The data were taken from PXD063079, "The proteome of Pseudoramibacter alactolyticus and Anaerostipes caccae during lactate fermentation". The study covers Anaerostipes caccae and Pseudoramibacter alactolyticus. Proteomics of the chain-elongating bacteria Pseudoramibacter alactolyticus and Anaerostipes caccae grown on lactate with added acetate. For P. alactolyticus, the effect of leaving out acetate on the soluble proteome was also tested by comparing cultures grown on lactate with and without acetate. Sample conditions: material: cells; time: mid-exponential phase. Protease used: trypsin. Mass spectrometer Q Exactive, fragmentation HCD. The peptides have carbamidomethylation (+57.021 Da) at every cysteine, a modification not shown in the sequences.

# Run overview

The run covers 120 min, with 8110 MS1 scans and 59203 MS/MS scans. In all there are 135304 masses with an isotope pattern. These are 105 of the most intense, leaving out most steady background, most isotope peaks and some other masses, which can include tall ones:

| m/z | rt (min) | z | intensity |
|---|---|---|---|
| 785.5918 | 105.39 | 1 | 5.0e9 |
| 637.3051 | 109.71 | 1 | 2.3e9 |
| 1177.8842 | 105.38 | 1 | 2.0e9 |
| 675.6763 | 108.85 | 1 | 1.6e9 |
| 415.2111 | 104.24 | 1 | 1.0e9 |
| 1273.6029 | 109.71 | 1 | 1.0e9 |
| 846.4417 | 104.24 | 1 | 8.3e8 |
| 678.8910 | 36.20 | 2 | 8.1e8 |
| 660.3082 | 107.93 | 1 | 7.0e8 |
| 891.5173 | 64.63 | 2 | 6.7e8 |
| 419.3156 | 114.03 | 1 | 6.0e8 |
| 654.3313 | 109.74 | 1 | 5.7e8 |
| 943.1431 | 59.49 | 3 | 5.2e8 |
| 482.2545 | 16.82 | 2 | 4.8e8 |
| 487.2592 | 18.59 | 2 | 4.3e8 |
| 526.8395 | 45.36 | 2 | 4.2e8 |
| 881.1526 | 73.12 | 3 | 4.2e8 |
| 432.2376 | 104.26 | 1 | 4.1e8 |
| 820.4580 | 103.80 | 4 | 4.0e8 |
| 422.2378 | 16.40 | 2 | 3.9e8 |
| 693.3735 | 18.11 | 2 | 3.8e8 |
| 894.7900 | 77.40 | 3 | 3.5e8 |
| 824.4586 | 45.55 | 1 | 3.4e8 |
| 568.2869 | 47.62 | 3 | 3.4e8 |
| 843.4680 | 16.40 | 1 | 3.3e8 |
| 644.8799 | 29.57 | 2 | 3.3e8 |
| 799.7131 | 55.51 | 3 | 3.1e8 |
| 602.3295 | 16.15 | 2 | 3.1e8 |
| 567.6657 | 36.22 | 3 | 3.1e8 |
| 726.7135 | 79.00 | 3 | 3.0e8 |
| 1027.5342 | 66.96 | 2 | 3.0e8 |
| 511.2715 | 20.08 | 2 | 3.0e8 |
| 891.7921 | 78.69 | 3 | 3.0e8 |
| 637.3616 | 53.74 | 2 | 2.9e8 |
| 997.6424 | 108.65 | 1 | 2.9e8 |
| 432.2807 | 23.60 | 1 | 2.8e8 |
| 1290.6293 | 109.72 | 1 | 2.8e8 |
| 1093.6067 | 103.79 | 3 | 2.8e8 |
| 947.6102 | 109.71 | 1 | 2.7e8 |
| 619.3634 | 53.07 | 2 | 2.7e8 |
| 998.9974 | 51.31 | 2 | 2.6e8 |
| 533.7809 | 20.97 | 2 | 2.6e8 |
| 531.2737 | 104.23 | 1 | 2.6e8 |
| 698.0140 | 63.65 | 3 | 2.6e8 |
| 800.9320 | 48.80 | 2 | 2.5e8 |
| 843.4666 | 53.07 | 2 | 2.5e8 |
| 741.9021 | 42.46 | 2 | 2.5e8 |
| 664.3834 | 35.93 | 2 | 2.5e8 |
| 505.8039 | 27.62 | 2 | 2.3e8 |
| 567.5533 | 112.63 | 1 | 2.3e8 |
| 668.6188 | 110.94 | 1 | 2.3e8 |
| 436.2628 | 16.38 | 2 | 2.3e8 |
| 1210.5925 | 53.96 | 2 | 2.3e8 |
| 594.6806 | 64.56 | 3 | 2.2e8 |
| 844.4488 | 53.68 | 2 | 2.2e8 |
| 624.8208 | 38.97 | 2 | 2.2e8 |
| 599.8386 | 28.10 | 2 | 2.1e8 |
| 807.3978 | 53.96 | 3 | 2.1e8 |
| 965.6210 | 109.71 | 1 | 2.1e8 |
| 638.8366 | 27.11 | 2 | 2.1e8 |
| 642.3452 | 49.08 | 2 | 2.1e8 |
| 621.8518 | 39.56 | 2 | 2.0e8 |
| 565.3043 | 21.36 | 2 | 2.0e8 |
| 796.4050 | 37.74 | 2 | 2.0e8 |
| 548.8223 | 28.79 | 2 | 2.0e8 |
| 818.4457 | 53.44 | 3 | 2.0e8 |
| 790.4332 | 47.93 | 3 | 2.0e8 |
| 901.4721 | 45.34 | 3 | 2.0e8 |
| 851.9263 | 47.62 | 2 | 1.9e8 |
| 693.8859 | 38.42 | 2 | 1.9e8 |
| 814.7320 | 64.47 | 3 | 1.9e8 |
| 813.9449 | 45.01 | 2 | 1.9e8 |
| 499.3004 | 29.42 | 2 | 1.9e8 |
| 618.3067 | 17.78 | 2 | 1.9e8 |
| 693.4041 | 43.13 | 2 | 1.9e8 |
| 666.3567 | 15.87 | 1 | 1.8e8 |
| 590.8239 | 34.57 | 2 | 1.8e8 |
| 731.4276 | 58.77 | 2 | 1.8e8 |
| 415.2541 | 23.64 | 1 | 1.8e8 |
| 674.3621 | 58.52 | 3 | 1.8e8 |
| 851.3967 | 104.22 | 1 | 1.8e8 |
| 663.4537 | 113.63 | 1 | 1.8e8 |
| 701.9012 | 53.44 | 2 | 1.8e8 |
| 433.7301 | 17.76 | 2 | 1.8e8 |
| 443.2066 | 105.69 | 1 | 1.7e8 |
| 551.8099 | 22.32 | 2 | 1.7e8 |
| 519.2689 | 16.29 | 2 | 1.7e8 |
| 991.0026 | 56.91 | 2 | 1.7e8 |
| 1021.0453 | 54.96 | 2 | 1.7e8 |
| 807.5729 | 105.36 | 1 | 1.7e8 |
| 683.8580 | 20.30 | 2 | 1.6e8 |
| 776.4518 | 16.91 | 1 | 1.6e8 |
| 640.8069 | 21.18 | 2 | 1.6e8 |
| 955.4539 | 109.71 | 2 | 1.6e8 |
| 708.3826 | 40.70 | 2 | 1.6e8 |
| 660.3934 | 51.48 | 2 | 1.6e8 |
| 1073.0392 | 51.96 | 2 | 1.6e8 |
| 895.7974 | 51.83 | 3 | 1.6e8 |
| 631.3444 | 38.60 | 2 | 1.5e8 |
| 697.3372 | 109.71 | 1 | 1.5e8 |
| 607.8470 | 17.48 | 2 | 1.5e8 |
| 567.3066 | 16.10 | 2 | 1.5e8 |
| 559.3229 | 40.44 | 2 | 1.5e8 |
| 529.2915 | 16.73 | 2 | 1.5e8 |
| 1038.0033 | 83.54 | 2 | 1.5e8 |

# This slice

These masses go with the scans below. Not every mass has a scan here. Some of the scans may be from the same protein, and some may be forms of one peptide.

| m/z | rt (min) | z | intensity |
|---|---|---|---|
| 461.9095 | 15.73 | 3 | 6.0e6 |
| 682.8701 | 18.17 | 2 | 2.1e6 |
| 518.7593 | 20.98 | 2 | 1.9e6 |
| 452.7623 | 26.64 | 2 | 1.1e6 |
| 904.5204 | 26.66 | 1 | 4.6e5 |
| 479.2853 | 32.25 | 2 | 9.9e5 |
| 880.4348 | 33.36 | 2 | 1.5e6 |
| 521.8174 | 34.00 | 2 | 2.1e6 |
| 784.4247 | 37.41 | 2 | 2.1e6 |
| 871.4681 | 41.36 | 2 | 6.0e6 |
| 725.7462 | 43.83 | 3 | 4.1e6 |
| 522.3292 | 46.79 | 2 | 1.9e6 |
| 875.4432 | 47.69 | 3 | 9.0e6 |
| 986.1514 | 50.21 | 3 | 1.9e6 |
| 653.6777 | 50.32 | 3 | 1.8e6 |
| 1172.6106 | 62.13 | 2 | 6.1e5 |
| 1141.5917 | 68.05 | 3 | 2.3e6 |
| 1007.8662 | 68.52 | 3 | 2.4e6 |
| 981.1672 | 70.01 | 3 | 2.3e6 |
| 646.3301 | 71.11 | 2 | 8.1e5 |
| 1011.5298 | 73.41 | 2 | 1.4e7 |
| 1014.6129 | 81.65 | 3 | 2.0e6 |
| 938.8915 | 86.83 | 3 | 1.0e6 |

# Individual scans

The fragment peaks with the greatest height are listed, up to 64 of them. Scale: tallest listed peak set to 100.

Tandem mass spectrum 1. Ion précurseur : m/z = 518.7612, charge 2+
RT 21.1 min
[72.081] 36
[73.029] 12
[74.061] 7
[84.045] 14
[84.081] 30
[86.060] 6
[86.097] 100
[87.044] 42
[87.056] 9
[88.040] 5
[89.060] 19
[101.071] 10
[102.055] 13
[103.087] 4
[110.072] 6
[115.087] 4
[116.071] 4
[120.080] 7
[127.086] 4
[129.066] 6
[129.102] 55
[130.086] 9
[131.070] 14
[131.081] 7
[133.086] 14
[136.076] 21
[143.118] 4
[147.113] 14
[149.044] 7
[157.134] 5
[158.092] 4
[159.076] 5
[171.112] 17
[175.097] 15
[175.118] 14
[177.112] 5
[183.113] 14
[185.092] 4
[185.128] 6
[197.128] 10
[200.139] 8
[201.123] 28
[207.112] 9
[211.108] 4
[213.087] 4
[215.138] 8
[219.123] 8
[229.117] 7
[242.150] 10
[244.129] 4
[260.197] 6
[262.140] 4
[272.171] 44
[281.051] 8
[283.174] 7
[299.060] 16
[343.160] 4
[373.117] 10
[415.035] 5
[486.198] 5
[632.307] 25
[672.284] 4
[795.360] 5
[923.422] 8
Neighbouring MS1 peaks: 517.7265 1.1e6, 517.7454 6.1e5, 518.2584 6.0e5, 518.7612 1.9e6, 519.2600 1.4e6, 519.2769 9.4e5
Assignment: LGAYPCDLK 0.99
Labelled peaks:
- 84.081: imm K-NH3
- 86.097: imm L/I
- 88.040: imm D
- 129.102: y_1-H2O
- 130.086: y_1-NH3
- 136.076: imm Y
- 143.118: a_2
- 147.113: y_1
- 171.112: b_2
- 242.150: b_3
- 260.197: y_2
- 373.117: int. PCD
- 486.198: int. PCDL
- 632.307: y_5
- 923.422: y_8

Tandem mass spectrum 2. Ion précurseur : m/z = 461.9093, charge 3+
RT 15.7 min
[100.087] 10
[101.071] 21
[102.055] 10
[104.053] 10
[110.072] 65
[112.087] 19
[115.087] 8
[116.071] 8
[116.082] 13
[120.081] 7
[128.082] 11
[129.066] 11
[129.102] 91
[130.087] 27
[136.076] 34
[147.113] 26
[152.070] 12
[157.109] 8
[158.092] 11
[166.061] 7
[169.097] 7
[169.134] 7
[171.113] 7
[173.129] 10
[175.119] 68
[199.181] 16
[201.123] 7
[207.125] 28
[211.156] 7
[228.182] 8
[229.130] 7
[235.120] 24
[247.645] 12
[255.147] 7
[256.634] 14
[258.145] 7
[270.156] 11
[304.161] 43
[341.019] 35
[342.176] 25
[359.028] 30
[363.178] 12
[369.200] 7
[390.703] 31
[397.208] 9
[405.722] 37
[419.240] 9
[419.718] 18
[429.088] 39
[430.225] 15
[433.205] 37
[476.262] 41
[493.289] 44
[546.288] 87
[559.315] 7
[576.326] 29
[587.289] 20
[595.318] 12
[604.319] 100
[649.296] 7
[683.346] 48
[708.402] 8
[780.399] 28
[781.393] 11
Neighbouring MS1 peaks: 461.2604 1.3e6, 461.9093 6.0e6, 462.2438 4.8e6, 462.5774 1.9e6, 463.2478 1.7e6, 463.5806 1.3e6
Assignment: RVYGQPHIEER 0.99
Labelled peaks:
- 101.071: imm Q
- 102.055: imm E
- 110.072: imm H
- 112.087: imm R-NH3
- 136.076: imm Y
- 157.109: y_1-H2O
- 158.092: y_1-NH3
- 175.119: y_1
- 207.125: int. PH-CO
- 228.182: a_2
- 235.120: int. PH
- 304.161: y_2
- 342.176: y_5 2+
- 363.178: int. QPH
- 390.703: y_6 2+
- 419.240: b_3
- 419.718: b_7 2+
- 433.205: y_3
- 476.262: b_4
- 546.288: y_4
- 576.326: a_5
- 587.289: b_5-NH3
- 604.319: b_5
- 683.346: y_5
- 780.399: y_6

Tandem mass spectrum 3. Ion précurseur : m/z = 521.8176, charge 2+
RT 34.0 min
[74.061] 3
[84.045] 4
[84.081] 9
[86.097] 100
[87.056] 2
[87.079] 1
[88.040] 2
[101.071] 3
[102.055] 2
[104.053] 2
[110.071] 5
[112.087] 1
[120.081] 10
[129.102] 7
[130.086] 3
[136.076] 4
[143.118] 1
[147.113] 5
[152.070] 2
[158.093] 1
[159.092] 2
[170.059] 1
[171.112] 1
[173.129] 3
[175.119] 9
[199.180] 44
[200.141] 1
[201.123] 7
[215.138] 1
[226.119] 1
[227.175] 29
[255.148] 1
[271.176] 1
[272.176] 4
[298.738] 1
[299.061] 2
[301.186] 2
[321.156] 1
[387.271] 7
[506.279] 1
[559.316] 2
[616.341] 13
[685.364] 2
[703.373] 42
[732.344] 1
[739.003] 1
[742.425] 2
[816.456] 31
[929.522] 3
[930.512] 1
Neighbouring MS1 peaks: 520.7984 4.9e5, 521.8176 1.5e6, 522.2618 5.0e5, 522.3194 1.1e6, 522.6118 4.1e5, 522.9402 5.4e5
Assignment: LLISGGDVLR 0.95
Labelled peaks:
- 86.097: imm L/I
- 88.040: imm D
- 112.087: imm R-NH3
- 158.093: y_1-NH3
- 173.129: int. IS-CO
- 175.119: y_1
- 199.180: a_2
- 201.123: int. IS
- 227.175: b_2
- 271.176: y_2-NH3
- 387.271: y_3
- 559.316: y_5
- 616.341: y_6
- 685.364: y_7-H2O
- 703.373: y_7
- 816.456: y_8

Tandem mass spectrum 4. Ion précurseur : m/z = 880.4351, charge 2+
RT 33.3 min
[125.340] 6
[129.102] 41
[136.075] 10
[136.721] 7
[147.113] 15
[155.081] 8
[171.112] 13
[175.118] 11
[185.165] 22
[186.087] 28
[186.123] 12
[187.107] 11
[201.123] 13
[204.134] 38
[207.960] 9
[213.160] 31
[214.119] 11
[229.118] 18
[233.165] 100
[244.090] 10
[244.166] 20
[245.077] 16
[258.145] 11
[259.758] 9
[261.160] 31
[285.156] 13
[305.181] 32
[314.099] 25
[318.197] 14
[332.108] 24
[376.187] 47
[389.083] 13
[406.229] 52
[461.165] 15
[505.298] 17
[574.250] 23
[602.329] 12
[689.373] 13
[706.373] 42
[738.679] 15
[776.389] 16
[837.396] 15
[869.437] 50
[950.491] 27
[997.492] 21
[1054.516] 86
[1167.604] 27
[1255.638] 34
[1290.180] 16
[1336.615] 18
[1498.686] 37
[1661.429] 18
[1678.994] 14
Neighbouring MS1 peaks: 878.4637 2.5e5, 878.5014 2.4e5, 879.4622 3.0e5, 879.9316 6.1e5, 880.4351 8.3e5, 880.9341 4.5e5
Assignment: FIDESLGQYSNVTTGK at M+1 0.99
Labelled peaks:
- 129.102: y_1-H2O
- 136.075: imm Y
- 147.113: y_1
- 171.112: int. LG
- 186.087: int. GQ
- 186.123: y_2-H2O
- 187.107: y_2-NH3
- 201.123: int. SL
- 204.134: y_2
- 214.119: int. NV
- 229.118: int. ID
- 233.165: a_2
- 245.077: int. DE
- 258.145: int. SLG
- 261.160: b_2
- 305.181: y_3
- 314.099: int. DES-H2O
- 332.108: int. DES
- 376.187: b_3
- 406.229: y_4
- 505.298: y_5
- 574.250: b_5-H2O
- 706.373: y_7
- 869.437: y_8
- 997.492: y_9
- 1054.516: y_10
- 1167.604: y_11
- 1336.615: b_12-NH3

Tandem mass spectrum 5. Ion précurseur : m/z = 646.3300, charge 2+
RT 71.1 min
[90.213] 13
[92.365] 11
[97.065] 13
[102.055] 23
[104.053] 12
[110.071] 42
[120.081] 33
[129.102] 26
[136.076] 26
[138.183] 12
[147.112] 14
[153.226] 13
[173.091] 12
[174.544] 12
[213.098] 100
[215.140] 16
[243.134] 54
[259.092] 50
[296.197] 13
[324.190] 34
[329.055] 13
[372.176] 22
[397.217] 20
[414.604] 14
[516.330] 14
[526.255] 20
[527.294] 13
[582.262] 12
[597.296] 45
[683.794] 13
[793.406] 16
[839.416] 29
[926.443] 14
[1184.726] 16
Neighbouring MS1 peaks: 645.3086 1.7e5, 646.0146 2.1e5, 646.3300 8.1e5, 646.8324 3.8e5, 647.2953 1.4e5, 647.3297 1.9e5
Assignment: [Gln->pyro-Glu]-QVLEEIAEAIHG 0.90
Labelled peaks:
- 102.055: imm E
- 110.071: imm H
- 213.098: y_2
- 296.197: a_3
- 324.190: b_3
- 372.176: int. LEE
- 397.217: y_4
- 526.255: y_5
- 597.296: y_6
- 839.416: y_8

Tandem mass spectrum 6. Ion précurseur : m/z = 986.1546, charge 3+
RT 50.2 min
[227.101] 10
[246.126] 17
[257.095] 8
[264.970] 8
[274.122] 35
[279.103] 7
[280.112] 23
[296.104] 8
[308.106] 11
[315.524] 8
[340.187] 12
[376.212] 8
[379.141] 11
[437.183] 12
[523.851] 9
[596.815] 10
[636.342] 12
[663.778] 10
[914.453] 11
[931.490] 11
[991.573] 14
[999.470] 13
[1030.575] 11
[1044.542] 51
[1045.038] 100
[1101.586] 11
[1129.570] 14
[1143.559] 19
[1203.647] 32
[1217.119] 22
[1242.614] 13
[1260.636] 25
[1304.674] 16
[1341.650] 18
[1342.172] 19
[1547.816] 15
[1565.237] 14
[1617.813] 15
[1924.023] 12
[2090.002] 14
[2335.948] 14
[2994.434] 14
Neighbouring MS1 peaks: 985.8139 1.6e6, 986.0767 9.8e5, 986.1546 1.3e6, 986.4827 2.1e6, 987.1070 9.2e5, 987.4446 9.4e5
Assignment: LCYSSSGIPELMANQTPDKVQSFLNR at M+1 0.90
Labelled peaks:
- 246.126: a_2
- 274.122: b_2
- 340.187: int. IPE
- 437.183: b_3
- 636.342: y_5
- 931.490: y_16 2+
- 991.573: y_8
- 1044.542: y_18 2+
- 1045.038: y_18 2+ isotope
- 1129.570: y_20 2+
- 1203.647: y_10
- 1304.674: y_11
- 1341.650: y_24 2+
- 1617.813: y_14

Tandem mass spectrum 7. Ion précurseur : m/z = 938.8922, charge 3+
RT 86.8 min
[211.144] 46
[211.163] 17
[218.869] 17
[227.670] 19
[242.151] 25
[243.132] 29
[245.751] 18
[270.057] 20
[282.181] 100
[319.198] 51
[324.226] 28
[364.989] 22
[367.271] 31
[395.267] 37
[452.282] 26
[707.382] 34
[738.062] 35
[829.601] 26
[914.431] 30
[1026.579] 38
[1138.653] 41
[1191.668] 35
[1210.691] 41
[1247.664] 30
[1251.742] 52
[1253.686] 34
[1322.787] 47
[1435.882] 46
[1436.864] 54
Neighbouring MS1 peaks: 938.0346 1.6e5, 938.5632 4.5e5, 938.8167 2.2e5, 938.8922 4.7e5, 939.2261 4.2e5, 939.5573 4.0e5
Assignment: APLIQAQLVETTILAIINHQTLIATK at M+1 0.75; else APLIQ[Deamidated]AQLVETTILAIINHQTLIATK 0.10; else APLIQAQ[Deamidated]LVETTILAIINHQTLIATK 0.05
The 1 Da shift has two readings: isotope or deamidation.
Labelled peaks under the best match:
- 282.181: b_3
- 319.198: y_3
- 324.226: int. PLI
- 367.271: a_4
- 395.267: b_4
- 1138.653: y_10
- 1191.668: b_22 2+
- 1251.742: y_11
- 1322.787: y_12
- 1435.882: y_13

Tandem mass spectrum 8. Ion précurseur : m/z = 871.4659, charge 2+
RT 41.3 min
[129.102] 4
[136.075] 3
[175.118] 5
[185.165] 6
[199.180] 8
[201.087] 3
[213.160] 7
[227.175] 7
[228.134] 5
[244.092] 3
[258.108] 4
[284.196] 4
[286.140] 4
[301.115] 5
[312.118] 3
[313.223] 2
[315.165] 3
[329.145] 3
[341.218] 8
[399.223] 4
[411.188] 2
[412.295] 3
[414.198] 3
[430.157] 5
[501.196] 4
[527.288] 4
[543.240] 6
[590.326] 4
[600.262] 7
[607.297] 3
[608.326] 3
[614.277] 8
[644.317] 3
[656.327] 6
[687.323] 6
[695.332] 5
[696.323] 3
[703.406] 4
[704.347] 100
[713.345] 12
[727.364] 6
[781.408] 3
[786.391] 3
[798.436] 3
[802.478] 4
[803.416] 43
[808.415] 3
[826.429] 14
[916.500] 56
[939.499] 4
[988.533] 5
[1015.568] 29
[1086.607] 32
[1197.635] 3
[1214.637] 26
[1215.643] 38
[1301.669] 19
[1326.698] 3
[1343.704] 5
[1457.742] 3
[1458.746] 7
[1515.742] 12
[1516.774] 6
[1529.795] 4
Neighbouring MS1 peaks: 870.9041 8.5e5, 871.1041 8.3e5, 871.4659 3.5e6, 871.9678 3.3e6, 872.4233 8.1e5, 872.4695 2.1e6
Assignment: ILGDQEAVIVPGGFGNR 0.99
Labelled peaks:
- 175.118: y_1
- 185.165: int. VI-CO
- 199.180: a_2
- 201.087: int. EA
- 213.160: int. VI
- 227.175: b_2
- 244.092: int. DQ
- 258.108: int. QE
- 284.196: b_3
- 286.140: int. LGD
- 301.115: int. GDQ
- 329.145: int. QEA
- 399.223: b_4
- 414.198: int. LGDQ
- 430.157: int. GDQE
- 527.288: b_5
- 607.297: y_6
- 608.326: y_12 2+
- 656.327: b_6
- 687.323: y_7-NH3
- 704.347: y_7
- 727.364: b_7
- 786.391: y_8-NH3
- 798.436: a_8
- 803.416: y_8
- 808.415: b_8-H2O
- 826.429: b_8
- 916.500: y_9
- 1015.568: y_10
- 1086.607: y_11
- 1197.635: y_12-H2O
- 1215.643: y_12
- 1343.704: y_13
- 1458.746: y_14
- 1515.742: y_15

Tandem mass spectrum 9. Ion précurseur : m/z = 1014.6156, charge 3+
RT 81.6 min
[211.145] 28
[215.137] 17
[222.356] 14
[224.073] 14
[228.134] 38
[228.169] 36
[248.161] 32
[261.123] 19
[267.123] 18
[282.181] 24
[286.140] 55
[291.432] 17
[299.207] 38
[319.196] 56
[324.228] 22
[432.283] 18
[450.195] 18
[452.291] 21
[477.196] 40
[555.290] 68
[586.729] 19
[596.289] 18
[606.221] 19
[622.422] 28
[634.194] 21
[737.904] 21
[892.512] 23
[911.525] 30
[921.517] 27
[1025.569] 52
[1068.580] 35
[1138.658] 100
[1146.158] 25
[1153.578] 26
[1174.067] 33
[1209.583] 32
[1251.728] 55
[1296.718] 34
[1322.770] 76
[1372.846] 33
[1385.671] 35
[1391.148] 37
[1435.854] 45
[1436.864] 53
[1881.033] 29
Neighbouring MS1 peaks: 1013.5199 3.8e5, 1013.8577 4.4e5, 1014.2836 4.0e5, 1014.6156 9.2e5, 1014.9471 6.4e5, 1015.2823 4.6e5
Assignment: VKAPLIQAQLVETTILAIINHQTLIATK at M+1 0.90
Labelled peaks:
- 211.145: b_2-NH3
- 215.137: int. TI
- 228.134: int. IN
- 228.169: b_2
- 248.161: y_2
- 282.181: b_3-NH3
- 299.207: b_3
- 319.196: y_3
- 324.228: int. PLI
- 432.283: y_4
- 622.422: b_6
- 911.525: y_8
- 1025.569: y_9
- 1138.658: y_10
- 1146.158: y_21 2+
- 1251.728: y_11
- 1322.770: y_12
- 1435.854: y_13
- 1436.864: y_13 isotope

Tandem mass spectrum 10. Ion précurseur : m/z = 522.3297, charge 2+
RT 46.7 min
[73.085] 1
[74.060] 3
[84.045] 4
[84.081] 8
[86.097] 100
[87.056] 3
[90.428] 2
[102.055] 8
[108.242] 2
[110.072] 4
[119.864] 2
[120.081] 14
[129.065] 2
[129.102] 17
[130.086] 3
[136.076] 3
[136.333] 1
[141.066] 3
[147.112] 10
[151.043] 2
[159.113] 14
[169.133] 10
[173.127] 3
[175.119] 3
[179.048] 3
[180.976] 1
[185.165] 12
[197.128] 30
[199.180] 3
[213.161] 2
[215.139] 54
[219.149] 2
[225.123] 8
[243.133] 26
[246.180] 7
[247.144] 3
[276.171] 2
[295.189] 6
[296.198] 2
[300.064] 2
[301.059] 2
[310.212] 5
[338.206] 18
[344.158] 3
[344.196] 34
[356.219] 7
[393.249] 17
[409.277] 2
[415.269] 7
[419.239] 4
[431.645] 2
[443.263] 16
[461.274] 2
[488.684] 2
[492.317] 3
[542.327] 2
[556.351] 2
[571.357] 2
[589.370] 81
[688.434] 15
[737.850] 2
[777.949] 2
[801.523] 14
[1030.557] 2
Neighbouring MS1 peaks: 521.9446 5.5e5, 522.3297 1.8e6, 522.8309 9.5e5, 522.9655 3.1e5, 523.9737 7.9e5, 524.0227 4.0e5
Assignment: ELLVPVFVK 0.99
Labelled peaks:
- 84.045: imm E-H2O
- 84.081: imm K-NH3
- 86.097: imm L/I
- 102.055: a_1
- 120.081: imm F
- 129.102: y_1-H2O
- 130.086: y_1-NH3
- 147.112: y_1
- 169.133: int. VP-CO
- 185.165: int. LV-CO
- 197.128: int. VP
- 213.161: int. LV
- 215.139: a_2
- 219.149: int. VF-CO
- 225.123: b_2-H2O
- 243.133: b_2
- 246.180: y_2
- 247.144: int. VF
- 295.189: y_5 2+
- 296.198: int. VPV
- 310.212: int. LVP
- 338.206: b_3-H2O
- 344.196: int. PVF
- 356.219: b_3
- 393.249: y_3
- 409.277: int. LVPV
- 443.263: int. VPVF
- 492.317: y_4
- 589.370: y_5
- 688.434: y_6
- 801.523: y_7

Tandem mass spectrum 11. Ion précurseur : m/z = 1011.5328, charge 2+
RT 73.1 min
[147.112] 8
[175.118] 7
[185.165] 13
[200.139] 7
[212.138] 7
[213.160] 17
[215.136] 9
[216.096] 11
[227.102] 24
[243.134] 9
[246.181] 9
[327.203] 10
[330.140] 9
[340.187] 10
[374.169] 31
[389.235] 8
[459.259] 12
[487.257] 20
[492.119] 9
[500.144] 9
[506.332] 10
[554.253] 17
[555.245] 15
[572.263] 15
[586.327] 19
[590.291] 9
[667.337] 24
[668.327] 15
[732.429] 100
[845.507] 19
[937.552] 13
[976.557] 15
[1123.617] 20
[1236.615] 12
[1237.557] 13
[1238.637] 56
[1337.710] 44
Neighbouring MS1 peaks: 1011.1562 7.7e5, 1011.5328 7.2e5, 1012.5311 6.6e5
Assignment: ELSQNLVDFMIPEFIVK 0.99
Labelled peaks:
- 147.112: y_1
- 185.165: int. LV-CO
- 213.160: int. LV
- 215.136: a_2
- 216.096: int. SQ
- 227.102: int. PE
- 243.134: b_2
- 246.181: y_2
- 327.203: int. NLV
- 330.140: int. SQN
- 340.187: int. IPE
- 374.169: int. PEF
- 506.332: y_4
- 554.253: b_5-H2O
- 555.245: b_5-NH3
- 572.263: b_5
- 667.337: b_6-H2O
- 668.327: b_6-NH3
- 732.429: y_6
- 845.507: y_7
- 976.557: y_8
- 1123.617: y_9
- 1238.637: y_10
- 1337.710: y_11

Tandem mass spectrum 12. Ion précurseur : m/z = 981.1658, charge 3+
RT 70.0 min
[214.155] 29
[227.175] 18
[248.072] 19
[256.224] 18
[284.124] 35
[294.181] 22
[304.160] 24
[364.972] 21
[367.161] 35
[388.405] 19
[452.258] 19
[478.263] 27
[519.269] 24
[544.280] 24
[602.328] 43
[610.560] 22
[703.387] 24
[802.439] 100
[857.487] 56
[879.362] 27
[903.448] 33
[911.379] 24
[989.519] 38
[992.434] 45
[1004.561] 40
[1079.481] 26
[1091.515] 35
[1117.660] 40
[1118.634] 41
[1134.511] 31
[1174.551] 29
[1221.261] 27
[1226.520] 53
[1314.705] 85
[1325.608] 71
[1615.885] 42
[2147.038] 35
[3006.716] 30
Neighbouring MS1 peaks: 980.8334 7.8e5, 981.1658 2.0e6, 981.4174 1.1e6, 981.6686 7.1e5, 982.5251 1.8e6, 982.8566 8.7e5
Assignment: HFCFTGEIYAVPEGTIIFPFEPIVR at M+2 0.90
Labelled peaks:
- 284.124: int. PEG
- 857.487: y_7
- 879.362: b_7
- 992.434: b_8
- 1004.561: y_8
- 1117.660: y_9
- 1226.520: b_10
- 1325.608: b_11

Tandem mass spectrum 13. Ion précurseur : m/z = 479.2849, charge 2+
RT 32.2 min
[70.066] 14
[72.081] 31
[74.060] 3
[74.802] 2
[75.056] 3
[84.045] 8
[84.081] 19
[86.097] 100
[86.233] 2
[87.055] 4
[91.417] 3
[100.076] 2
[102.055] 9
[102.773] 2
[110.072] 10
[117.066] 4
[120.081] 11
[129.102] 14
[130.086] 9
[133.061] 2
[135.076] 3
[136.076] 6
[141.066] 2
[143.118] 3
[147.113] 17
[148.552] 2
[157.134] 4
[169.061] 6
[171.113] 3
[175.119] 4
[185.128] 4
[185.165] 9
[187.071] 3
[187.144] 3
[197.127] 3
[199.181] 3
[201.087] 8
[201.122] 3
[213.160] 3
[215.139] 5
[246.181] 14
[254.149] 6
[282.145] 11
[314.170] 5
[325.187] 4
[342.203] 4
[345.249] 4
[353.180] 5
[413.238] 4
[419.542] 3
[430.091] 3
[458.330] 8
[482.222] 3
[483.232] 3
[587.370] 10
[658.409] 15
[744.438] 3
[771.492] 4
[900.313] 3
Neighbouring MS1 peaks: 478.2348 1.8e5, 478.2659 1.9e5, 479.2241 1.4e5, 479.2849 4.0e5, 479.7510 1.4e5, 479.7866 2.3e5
Assignment: EGLAELVVK 0.99
Labelled peaks:
- 72.081: imm V
- 84.045: imm E-H2O
- 84.081: imm K-NH3
- 86.097: imm L/I
- 102.055: a_1
- 129.102: y_1-H2O
- 130.086: y_1-NH3
- 143.118: int. GL-CO
- 147.113: y_1
- 157.134: int. LA-CO
- 169.061: b_2-H2O
- 171.113: int. GL
- 185.128: int. LA
- 185.165: int. LV-CO
- 187.071: b_2
- 201.087: int. AE
- 213.160: int. LV
- 246.181: y_2
- 282.145: b_3-H2O
- 314.170: int. LAE
- 342.203: int. ELV
- 345.249: y_3
- 353.180: b_4-H2O
- 413.238: int. AELV
- 458.330: y_4
- 482.222: b_5-H2O
- 587.370: y_5
- 658.409: y_6
- 771.492: y_7

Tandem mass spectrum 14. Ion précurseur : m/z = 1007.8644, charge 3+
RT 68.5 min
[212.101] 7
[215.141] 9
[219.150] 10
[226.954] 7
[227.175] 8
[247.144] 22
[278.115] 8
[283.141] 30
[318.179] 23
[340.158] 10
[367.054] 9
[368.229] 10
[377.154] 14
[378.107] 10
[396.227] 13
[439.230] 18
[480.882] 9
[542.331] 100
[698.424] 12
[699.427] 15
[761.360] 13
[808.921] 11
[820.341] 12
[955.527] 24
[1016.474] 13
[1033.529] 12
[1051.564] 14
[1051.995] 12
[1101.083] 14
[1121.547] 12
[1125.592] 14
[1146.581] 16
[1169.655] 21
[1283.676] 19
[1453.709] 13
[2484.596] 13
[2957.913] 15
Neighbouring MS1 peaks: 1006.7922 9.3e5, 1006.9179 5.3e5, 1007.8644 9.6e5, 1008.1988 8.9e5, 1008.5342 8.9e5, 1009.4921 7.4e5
Assignment: FVAYNPGNAVLLVDTYNTLEQGVPNAIK at M+1 0.90
Labelled peaks:
- 215.141: int. TL
- 219.150: a_2
- 227.175: int. LL
- 247.144: b_2
- 278.115: int. YN
- 283.141: int. PNA
- 318.179: b_3
- 396.227: int. PNAI
- 439.230: int. PGNAV
- 542.331: y_5
- 698.424: y_7
- 699.427: y_7 isotope
- 955.527: y_9
- 1016.474: b_10-NH3
- 1033.529: b_10
- 1051.564: y_10-NH3
- 1146.581: b_11
- 1169.655: y_11
- 1283.676: y_12

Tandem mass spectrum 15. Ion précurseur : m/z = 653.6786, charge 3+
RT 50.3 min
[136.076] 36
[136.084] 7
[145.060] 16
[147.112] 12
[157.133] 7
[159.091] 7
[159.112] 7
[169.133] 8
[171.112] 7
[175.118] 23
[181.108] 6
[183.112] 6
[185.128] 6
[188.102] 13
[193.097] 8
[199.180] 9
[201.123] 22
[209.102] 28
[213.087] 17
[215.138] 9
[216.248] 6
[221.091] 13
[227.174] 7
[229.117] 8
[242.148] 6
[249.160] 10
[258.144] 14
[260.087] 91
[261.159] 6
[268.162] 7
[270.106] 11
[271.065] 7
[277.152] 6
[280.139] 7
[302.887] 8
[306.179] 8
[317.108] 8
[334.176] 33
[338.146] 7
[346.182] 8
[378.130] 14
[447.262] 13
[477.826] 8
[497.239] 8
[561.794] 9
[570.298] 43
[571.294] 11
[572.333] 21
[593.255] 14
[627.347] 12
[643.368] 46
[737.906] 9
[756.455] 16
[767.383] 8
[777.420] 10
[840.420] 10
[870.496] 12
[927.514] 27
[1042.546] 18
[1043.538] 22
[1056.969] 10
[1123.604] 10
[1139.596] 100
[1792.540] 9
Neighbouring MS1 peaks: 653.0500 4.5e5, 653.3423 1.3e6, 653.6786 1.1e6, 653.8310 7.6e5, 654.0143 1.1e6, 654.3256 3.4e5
Assignment: SGDLGYILPDGNIAFLHR at M+1 0.99
Labelled peaks:
- 136.076: imm Y
- 145.060: b_2
- 157.133: int. IA-CO
- 171.112: int. LG
- 175.118: y_1
- 185.128: int. IA
- 193.097: int. GY-CO
- 199.180: int. IL-CO
- 201.123: int. DL-CO
- 213.087: int. PD
- 221.091: int. GY
- 227.174: int. IL
- 229.117: int. DL
- 249.160: int. YI-CO
- 260.087: b_3
- 261.159: int. FL
- 270.106: int. PDG
- 277.152: int. YI
- 334.176: int. LGY
- 447.262: int. LGYI
- 561.794: y_10-NH3 2+
- 570.298: y_10 2+
- 572.333: y_4
- 593.255: b_6
- 643.368: y_5
- 756.455: y_6
- 870.496: y_7
- 927.514: y_8
- 1042.546: y_9
- 1139.596: y_10

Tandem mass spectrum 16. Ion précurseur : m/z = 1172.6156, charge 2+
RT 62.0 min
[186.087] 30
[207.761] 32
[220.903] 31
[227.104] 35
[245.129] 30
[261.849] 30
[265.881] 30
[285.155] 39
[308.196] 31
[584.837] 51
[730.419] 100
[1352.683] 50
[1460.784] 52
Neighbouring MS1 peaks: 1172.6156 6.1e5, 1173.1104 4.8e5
Assignment: NAVVSNLDAPELYEVPLMLEK 0.60; else something else 0.40
Labelled peaks:
- 186.087: b_2
- 227.104: int. PE
- 285.155: b_3
- 730.419: y_6
- 1460.784: y_12

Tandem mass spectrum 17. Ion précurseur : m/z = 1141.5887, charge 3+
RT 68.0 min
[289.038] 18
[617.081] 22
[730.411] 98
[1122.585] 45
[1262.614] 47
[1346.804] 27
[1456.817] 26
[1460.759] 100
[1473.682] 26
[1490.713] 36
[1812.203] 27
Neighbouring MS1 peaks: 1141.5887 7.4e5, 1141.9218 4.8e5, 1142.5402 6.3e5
Assignment: ISLFCNVDKNAVVSNLDAPELYEVPLMLEK at M+2 0.55; else something else 0.45
Labelled peaks:
- 730.411: y_6
- 1262.614: b_11
- 1460.759: b_13

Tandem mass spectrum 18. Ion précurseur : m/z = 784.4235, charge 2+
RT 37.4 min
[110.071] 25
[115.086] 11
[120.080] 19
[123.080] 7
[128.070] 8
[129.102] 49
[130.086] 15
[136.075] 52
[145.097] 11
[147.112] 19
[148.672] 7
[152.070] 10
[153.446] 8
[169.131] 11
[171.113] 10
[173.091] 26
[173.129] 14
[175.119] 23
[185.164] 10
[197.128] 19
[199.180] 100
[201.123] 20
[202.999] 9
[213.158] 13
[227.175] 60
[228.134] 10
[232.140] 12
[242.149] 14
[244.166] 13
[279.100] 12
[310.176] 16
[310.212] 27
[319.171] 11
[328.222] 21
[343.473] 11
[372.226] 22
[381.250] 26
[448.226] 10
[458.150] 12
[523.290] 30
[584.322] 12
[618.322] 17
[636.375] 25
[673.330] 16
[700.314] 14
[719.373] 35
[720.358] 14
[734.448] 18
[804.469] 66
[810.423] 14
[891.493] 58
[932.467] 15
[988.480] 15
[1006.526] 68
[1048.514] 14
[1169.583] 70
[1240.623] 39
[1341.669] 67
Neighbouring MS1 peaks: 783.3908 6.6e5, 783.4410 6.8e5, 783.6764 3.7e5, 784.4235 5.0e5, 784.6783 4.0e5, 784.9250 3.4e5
Assignment: LITAYDSPALGGVYK 0.99
Labelled peaks:
- 129.102: y_1-H2O
- 130.086: y_1-NH3
- 136.075: imm Y
- 145.097: int. TA-CO
- 147.112: y_1
- 171.113: int. LG
- 173.091: int. TA
- 199.180: a_2
- 227.175: b_2
- 228.134: int. LGG
- 242.149: int. ALG
- 279.100: int. YD
- 310.176: y_2
- 310.212: b_3-H2O
- 328.222: b_3
- 381.250: b_4-H2O
- 523.290: y_5
- 636.375: y_6
- 719.373: y_14-NH3 2+
- 804.469: y_8
- 891.493: y_9
- 932.467: b_9
- 1006.526: y_10
- 1169.583: y_11
- 1240.623: y_12
- 1341.669: y_13

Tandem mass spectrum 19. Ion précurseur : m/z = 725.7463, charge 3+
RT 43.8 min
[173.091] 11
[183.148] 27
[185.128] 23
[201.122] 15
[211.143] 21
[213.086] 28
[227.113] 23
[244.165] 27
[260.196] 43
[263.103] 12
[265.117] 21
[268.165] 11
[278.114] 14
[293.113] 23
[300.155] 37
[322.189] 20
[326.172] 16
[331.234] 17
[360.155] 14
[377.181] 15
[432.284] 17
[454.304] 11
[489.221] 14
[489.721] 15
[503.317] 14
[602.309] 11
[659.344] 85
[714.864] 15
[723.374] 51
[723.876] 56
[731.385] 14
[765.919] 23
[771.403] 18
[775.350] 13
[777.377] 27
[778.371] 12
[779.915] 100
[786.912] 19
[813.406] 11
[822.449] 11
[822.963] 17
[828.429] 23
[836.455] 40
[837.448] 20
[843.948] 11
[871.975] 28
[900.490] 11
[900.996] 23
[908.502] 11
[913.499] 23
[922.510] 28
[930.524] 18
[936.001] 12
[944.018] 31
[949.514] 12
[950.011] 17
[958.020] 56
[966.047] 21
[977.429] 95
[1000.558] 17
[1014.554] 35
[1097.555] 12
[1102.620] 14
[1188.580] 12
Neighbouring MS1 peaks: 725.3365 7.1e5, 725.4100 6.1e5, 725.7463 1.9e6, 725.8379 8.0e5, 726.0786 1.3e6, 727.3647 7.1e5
Assignment: SRPNRPHPLFDQLIATALK at M+1 0.99
Labelled peaks:
- 173.091: int. AT
- 183.148: int. PL-CO
- 185.128: int. IA
- 211.143: int. PL
- 227.113: b_2-NH3
- 260.196: y_2
- 263.103: int. FD
- 331.234: y_3
- 432.284: y_4
- 503.317: y_5
- 659.344: b_11 2+
- 714.864: b_12-NH3 2+
- 723.374: b_12 2+
- 723.876: b_12 2+ isotope
- 771.403: b_13-NH3 2+
- 779.915: b_13 2+
- 828.429: b_7-NH3
- 836.455: b_14 2+
- 871.975: b_15 2+
- 913.499: b_16-H2O 2+
- 949.514: b_17-NH3 2+
- 950.011: b_17-NH3 2+ isotope
- 958.020: b_17 2+
- 966.047: y_17 2+
- 1014.554: b_18 2+
- 1102.620: y_10-NH3

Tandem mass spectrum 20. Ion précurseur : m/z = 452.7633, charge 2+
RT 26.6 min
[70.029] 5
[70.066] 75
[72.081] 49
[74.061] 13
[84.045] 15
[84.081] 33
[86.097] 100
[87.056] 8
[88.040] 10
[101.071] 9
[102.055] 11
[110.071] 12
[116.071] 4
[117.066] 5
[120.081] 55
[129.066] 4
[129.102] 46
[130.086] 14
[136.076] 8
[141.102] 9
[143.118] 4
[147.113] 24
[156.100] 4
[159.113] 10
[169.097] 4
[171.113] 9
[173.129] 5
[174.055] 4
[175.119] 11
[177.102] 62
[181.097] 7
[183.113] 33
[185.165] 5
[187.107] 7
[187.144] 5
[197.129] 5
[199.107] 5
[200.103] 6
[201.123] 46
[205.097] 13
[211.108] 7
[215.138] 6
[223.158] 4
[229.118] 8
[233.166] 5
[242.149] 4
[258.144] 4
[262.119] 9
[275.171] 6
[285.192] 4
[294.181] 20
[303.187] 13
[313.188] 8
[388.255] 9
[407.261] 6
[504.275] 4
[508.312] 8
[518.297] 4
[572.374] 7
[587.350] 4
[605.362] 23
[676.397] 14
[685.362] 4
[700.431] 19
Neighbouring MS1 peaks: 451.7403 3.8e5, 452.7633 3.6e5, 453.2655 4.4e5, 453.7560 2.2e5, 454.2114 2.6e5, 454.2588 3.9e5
Assignment: EVAPTLFK 0.90
Labelled peaks:
- 70.066: imm P
- 72.081: imm V
- 74.061: imm T
- 84.045: imm E-H2O
- 84.081: imm K-NH3
- 86.097: imm L/I
- 102.055: a_1
- 120.081: imm F
- 129.102: y_1-H2O
- 130.086: y_1-NH3
- 141.102: int. AP-CO
- 143.118: int. VA-CO
- 147.113: y_1
- 169.097: int. AP
- 171.113: int. VA
- 181.097: int. PT-H2O
- 187.144: int. TL-CO
- 197.129: int. TL-H2O
- 199.107: int. PT
- 201.123: a_2
- 211.108: b_2-H2O
- 215.138: int. TL
- 229.118: b_2
- 294.181: y_2
- 303.187: y_5 2+
- 407.261: y_3
- 508.312: y_4
- 587.350: y_5-H2O
- 605.362: y_5
- 676.397: y_6

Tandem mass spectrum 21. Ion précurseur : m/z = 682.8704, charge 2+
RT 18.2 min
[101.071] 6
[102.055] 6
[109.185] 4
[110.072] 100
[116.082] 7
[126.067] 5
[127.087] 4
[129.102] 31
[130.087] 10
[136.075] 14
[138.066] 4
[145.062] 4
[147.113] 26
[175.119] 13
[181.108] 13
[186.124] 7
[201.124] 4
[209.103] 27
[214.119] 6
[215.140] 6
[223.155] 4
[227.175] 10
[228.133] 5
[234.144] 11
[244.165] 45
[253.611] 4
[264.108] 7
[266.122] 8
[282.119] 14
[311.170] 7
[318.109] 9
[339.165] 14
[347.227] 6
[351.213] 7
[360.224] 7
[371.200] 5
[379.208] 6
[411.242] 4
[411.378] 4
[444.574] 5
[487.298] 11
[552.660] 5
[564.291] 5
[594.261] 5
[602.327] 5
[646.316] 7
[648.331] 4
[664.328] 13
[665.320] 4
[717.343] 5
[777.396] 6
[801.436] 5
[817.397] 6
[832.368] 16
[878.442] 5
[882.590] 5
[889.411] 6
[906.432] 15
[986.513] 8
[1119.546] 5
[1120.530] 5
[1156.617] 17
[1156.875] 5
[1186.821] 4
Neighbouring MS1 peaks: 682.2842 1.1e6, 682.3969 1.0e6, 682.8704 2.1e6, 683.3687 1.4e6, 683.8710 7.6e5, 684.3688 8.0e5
Assignment: HAGIANNVEVNVK 0.99
Labelled peaks:
- 102.055: imm E
- 110.072: imm H
- 129.102: y_1-H2O
- 130.087: y_1-NH3
- 147.113: y_1
- 181.108: a_2
- 186.124: int. NV-CO
- 209.103: b_2
- 214.119: int. NV
- 266.122: b_3
- 351.213: a_4
- 360.224: y_3
- 379.208: b_4
- 564.291: b_6
- 777.396: b_8
- 801.436: y_7
- 878.442: a_9
- 889.411: b_9-NH3
- 906.432: b_9
- 986.513: y_9
- 1119.546: b_11
- 1156.617: y_11

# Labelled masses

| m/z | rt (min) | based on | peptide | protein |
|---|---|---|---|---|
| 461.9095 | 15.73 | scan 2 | RVYGQPHIEER | pyrG |
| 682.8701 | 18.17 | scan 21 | HAGIANNVEVNVK | pyrG |
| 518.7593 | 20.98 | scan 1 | LGAYPCDLK | pyrG |
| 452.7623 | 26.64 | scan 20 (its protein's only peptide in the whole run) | EVAPTLFK | thyX (rests on one peptide) |
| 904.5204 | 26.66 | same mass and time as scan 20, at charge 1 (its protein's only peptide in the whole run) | EVAPTLFK | thyX (rests on one peptide) |
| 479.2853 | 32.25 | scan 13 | EGLAELVVK | pyrG |
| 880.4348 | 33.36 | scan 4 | FIDESLGQYSNVTTGK at M+1 | pyrG |
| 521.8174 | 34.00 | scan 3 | LLISGGDVLR | AMP-binding enzyme (E6MFZ0) |
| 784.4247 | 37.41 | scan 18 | LITAYDSPALGGVYK | pncB |
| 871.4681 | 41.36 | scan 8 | ILGDQEAVIVPGGFGNR | pyrG |
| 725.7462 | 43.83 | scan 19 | SRPNRPHPLFDQLIATALK at M+1 | pyrG |
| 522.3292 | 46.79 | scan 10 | ELLVPVFVK | pncB |
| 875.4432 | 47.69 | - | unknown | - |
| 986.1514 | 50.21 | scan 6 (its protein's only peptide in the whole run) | LCYSSSGIPELMANQTPDKVQSFLNR at M+1 | thyX (rests on one peptide) |
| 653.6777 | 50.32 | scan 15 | SGDLGYILPDGNIAFLHR at M+1 | AMP-binding enzyme (E6MFZ0) |
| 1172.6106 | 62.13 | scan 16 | NAVVSNLDAPELYEVPLMLEK (uncertain) | pyrG, if the peptide is right |
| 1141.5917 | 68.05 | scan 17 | ISLFCNVDKNAVVSNLDAPELYEVPLMLEK at M+2 (uncertain) | pyrG, if the peptide is right |
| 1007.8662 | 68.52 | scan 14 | FVAYNPGNAVLLVDTYNTLEQGVPNAIK at M+1 | pncB |
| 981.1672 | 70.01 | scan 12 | HFCFTGEIYAVPEGTIIFPFEPIVR at M+2 | pncB |
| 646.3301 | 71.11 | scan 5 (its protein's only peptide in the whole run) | [Gln->pyro-Glu]-QVLEEIAEAIHG | hemL (rests on one peptide) |
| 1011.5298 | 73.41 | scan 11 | ELSQNLVDFMIPEFIVK | AMP-binding enzyme (E6MFZ0) |
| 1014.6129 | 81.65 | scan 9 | VKAPLIQAQLVETTILAIINHQTLIATK at M+1 | pncB |
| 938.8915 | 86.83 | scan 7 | APLIQAQLVETTILAIINHQTLIATK at M+1 (uncertain) | pncB |

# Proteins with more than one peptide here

- Scans 1, 2, 4, 8, 13, 19 and 21: 7 peptides of CTP synthase (pyrG, E6MJ28). These scans cover residues 79-94, 257-265, 317-329, 344-360, 435-443, 450-460 and 514-532 of its 534 residues. Scans 16 and 17 may belong here too.
- Scans 3, 11 and 15: 3 peptides of AMP-binding enzyme (HMP0721_0923, E6MFZ0). These scans cover residues 256-265, 370-387 and 450-466 of its 489 residues.
- Scans 6 and 20: 2 peptides of Flavin-dependent thymidylate synthase (thyX, E6MEF2). These scans cover residues 26-51 and 218-225 of its 261 residues.
- Scans 7, 9, 10, 12, 14 and 18: 6 peptides of Nicotinate phosphoribosyltransferase (pncB, E6MHQ2). These scans cover residues 90-142, 219-246, 321-335 and 412-420 of its 483 residues.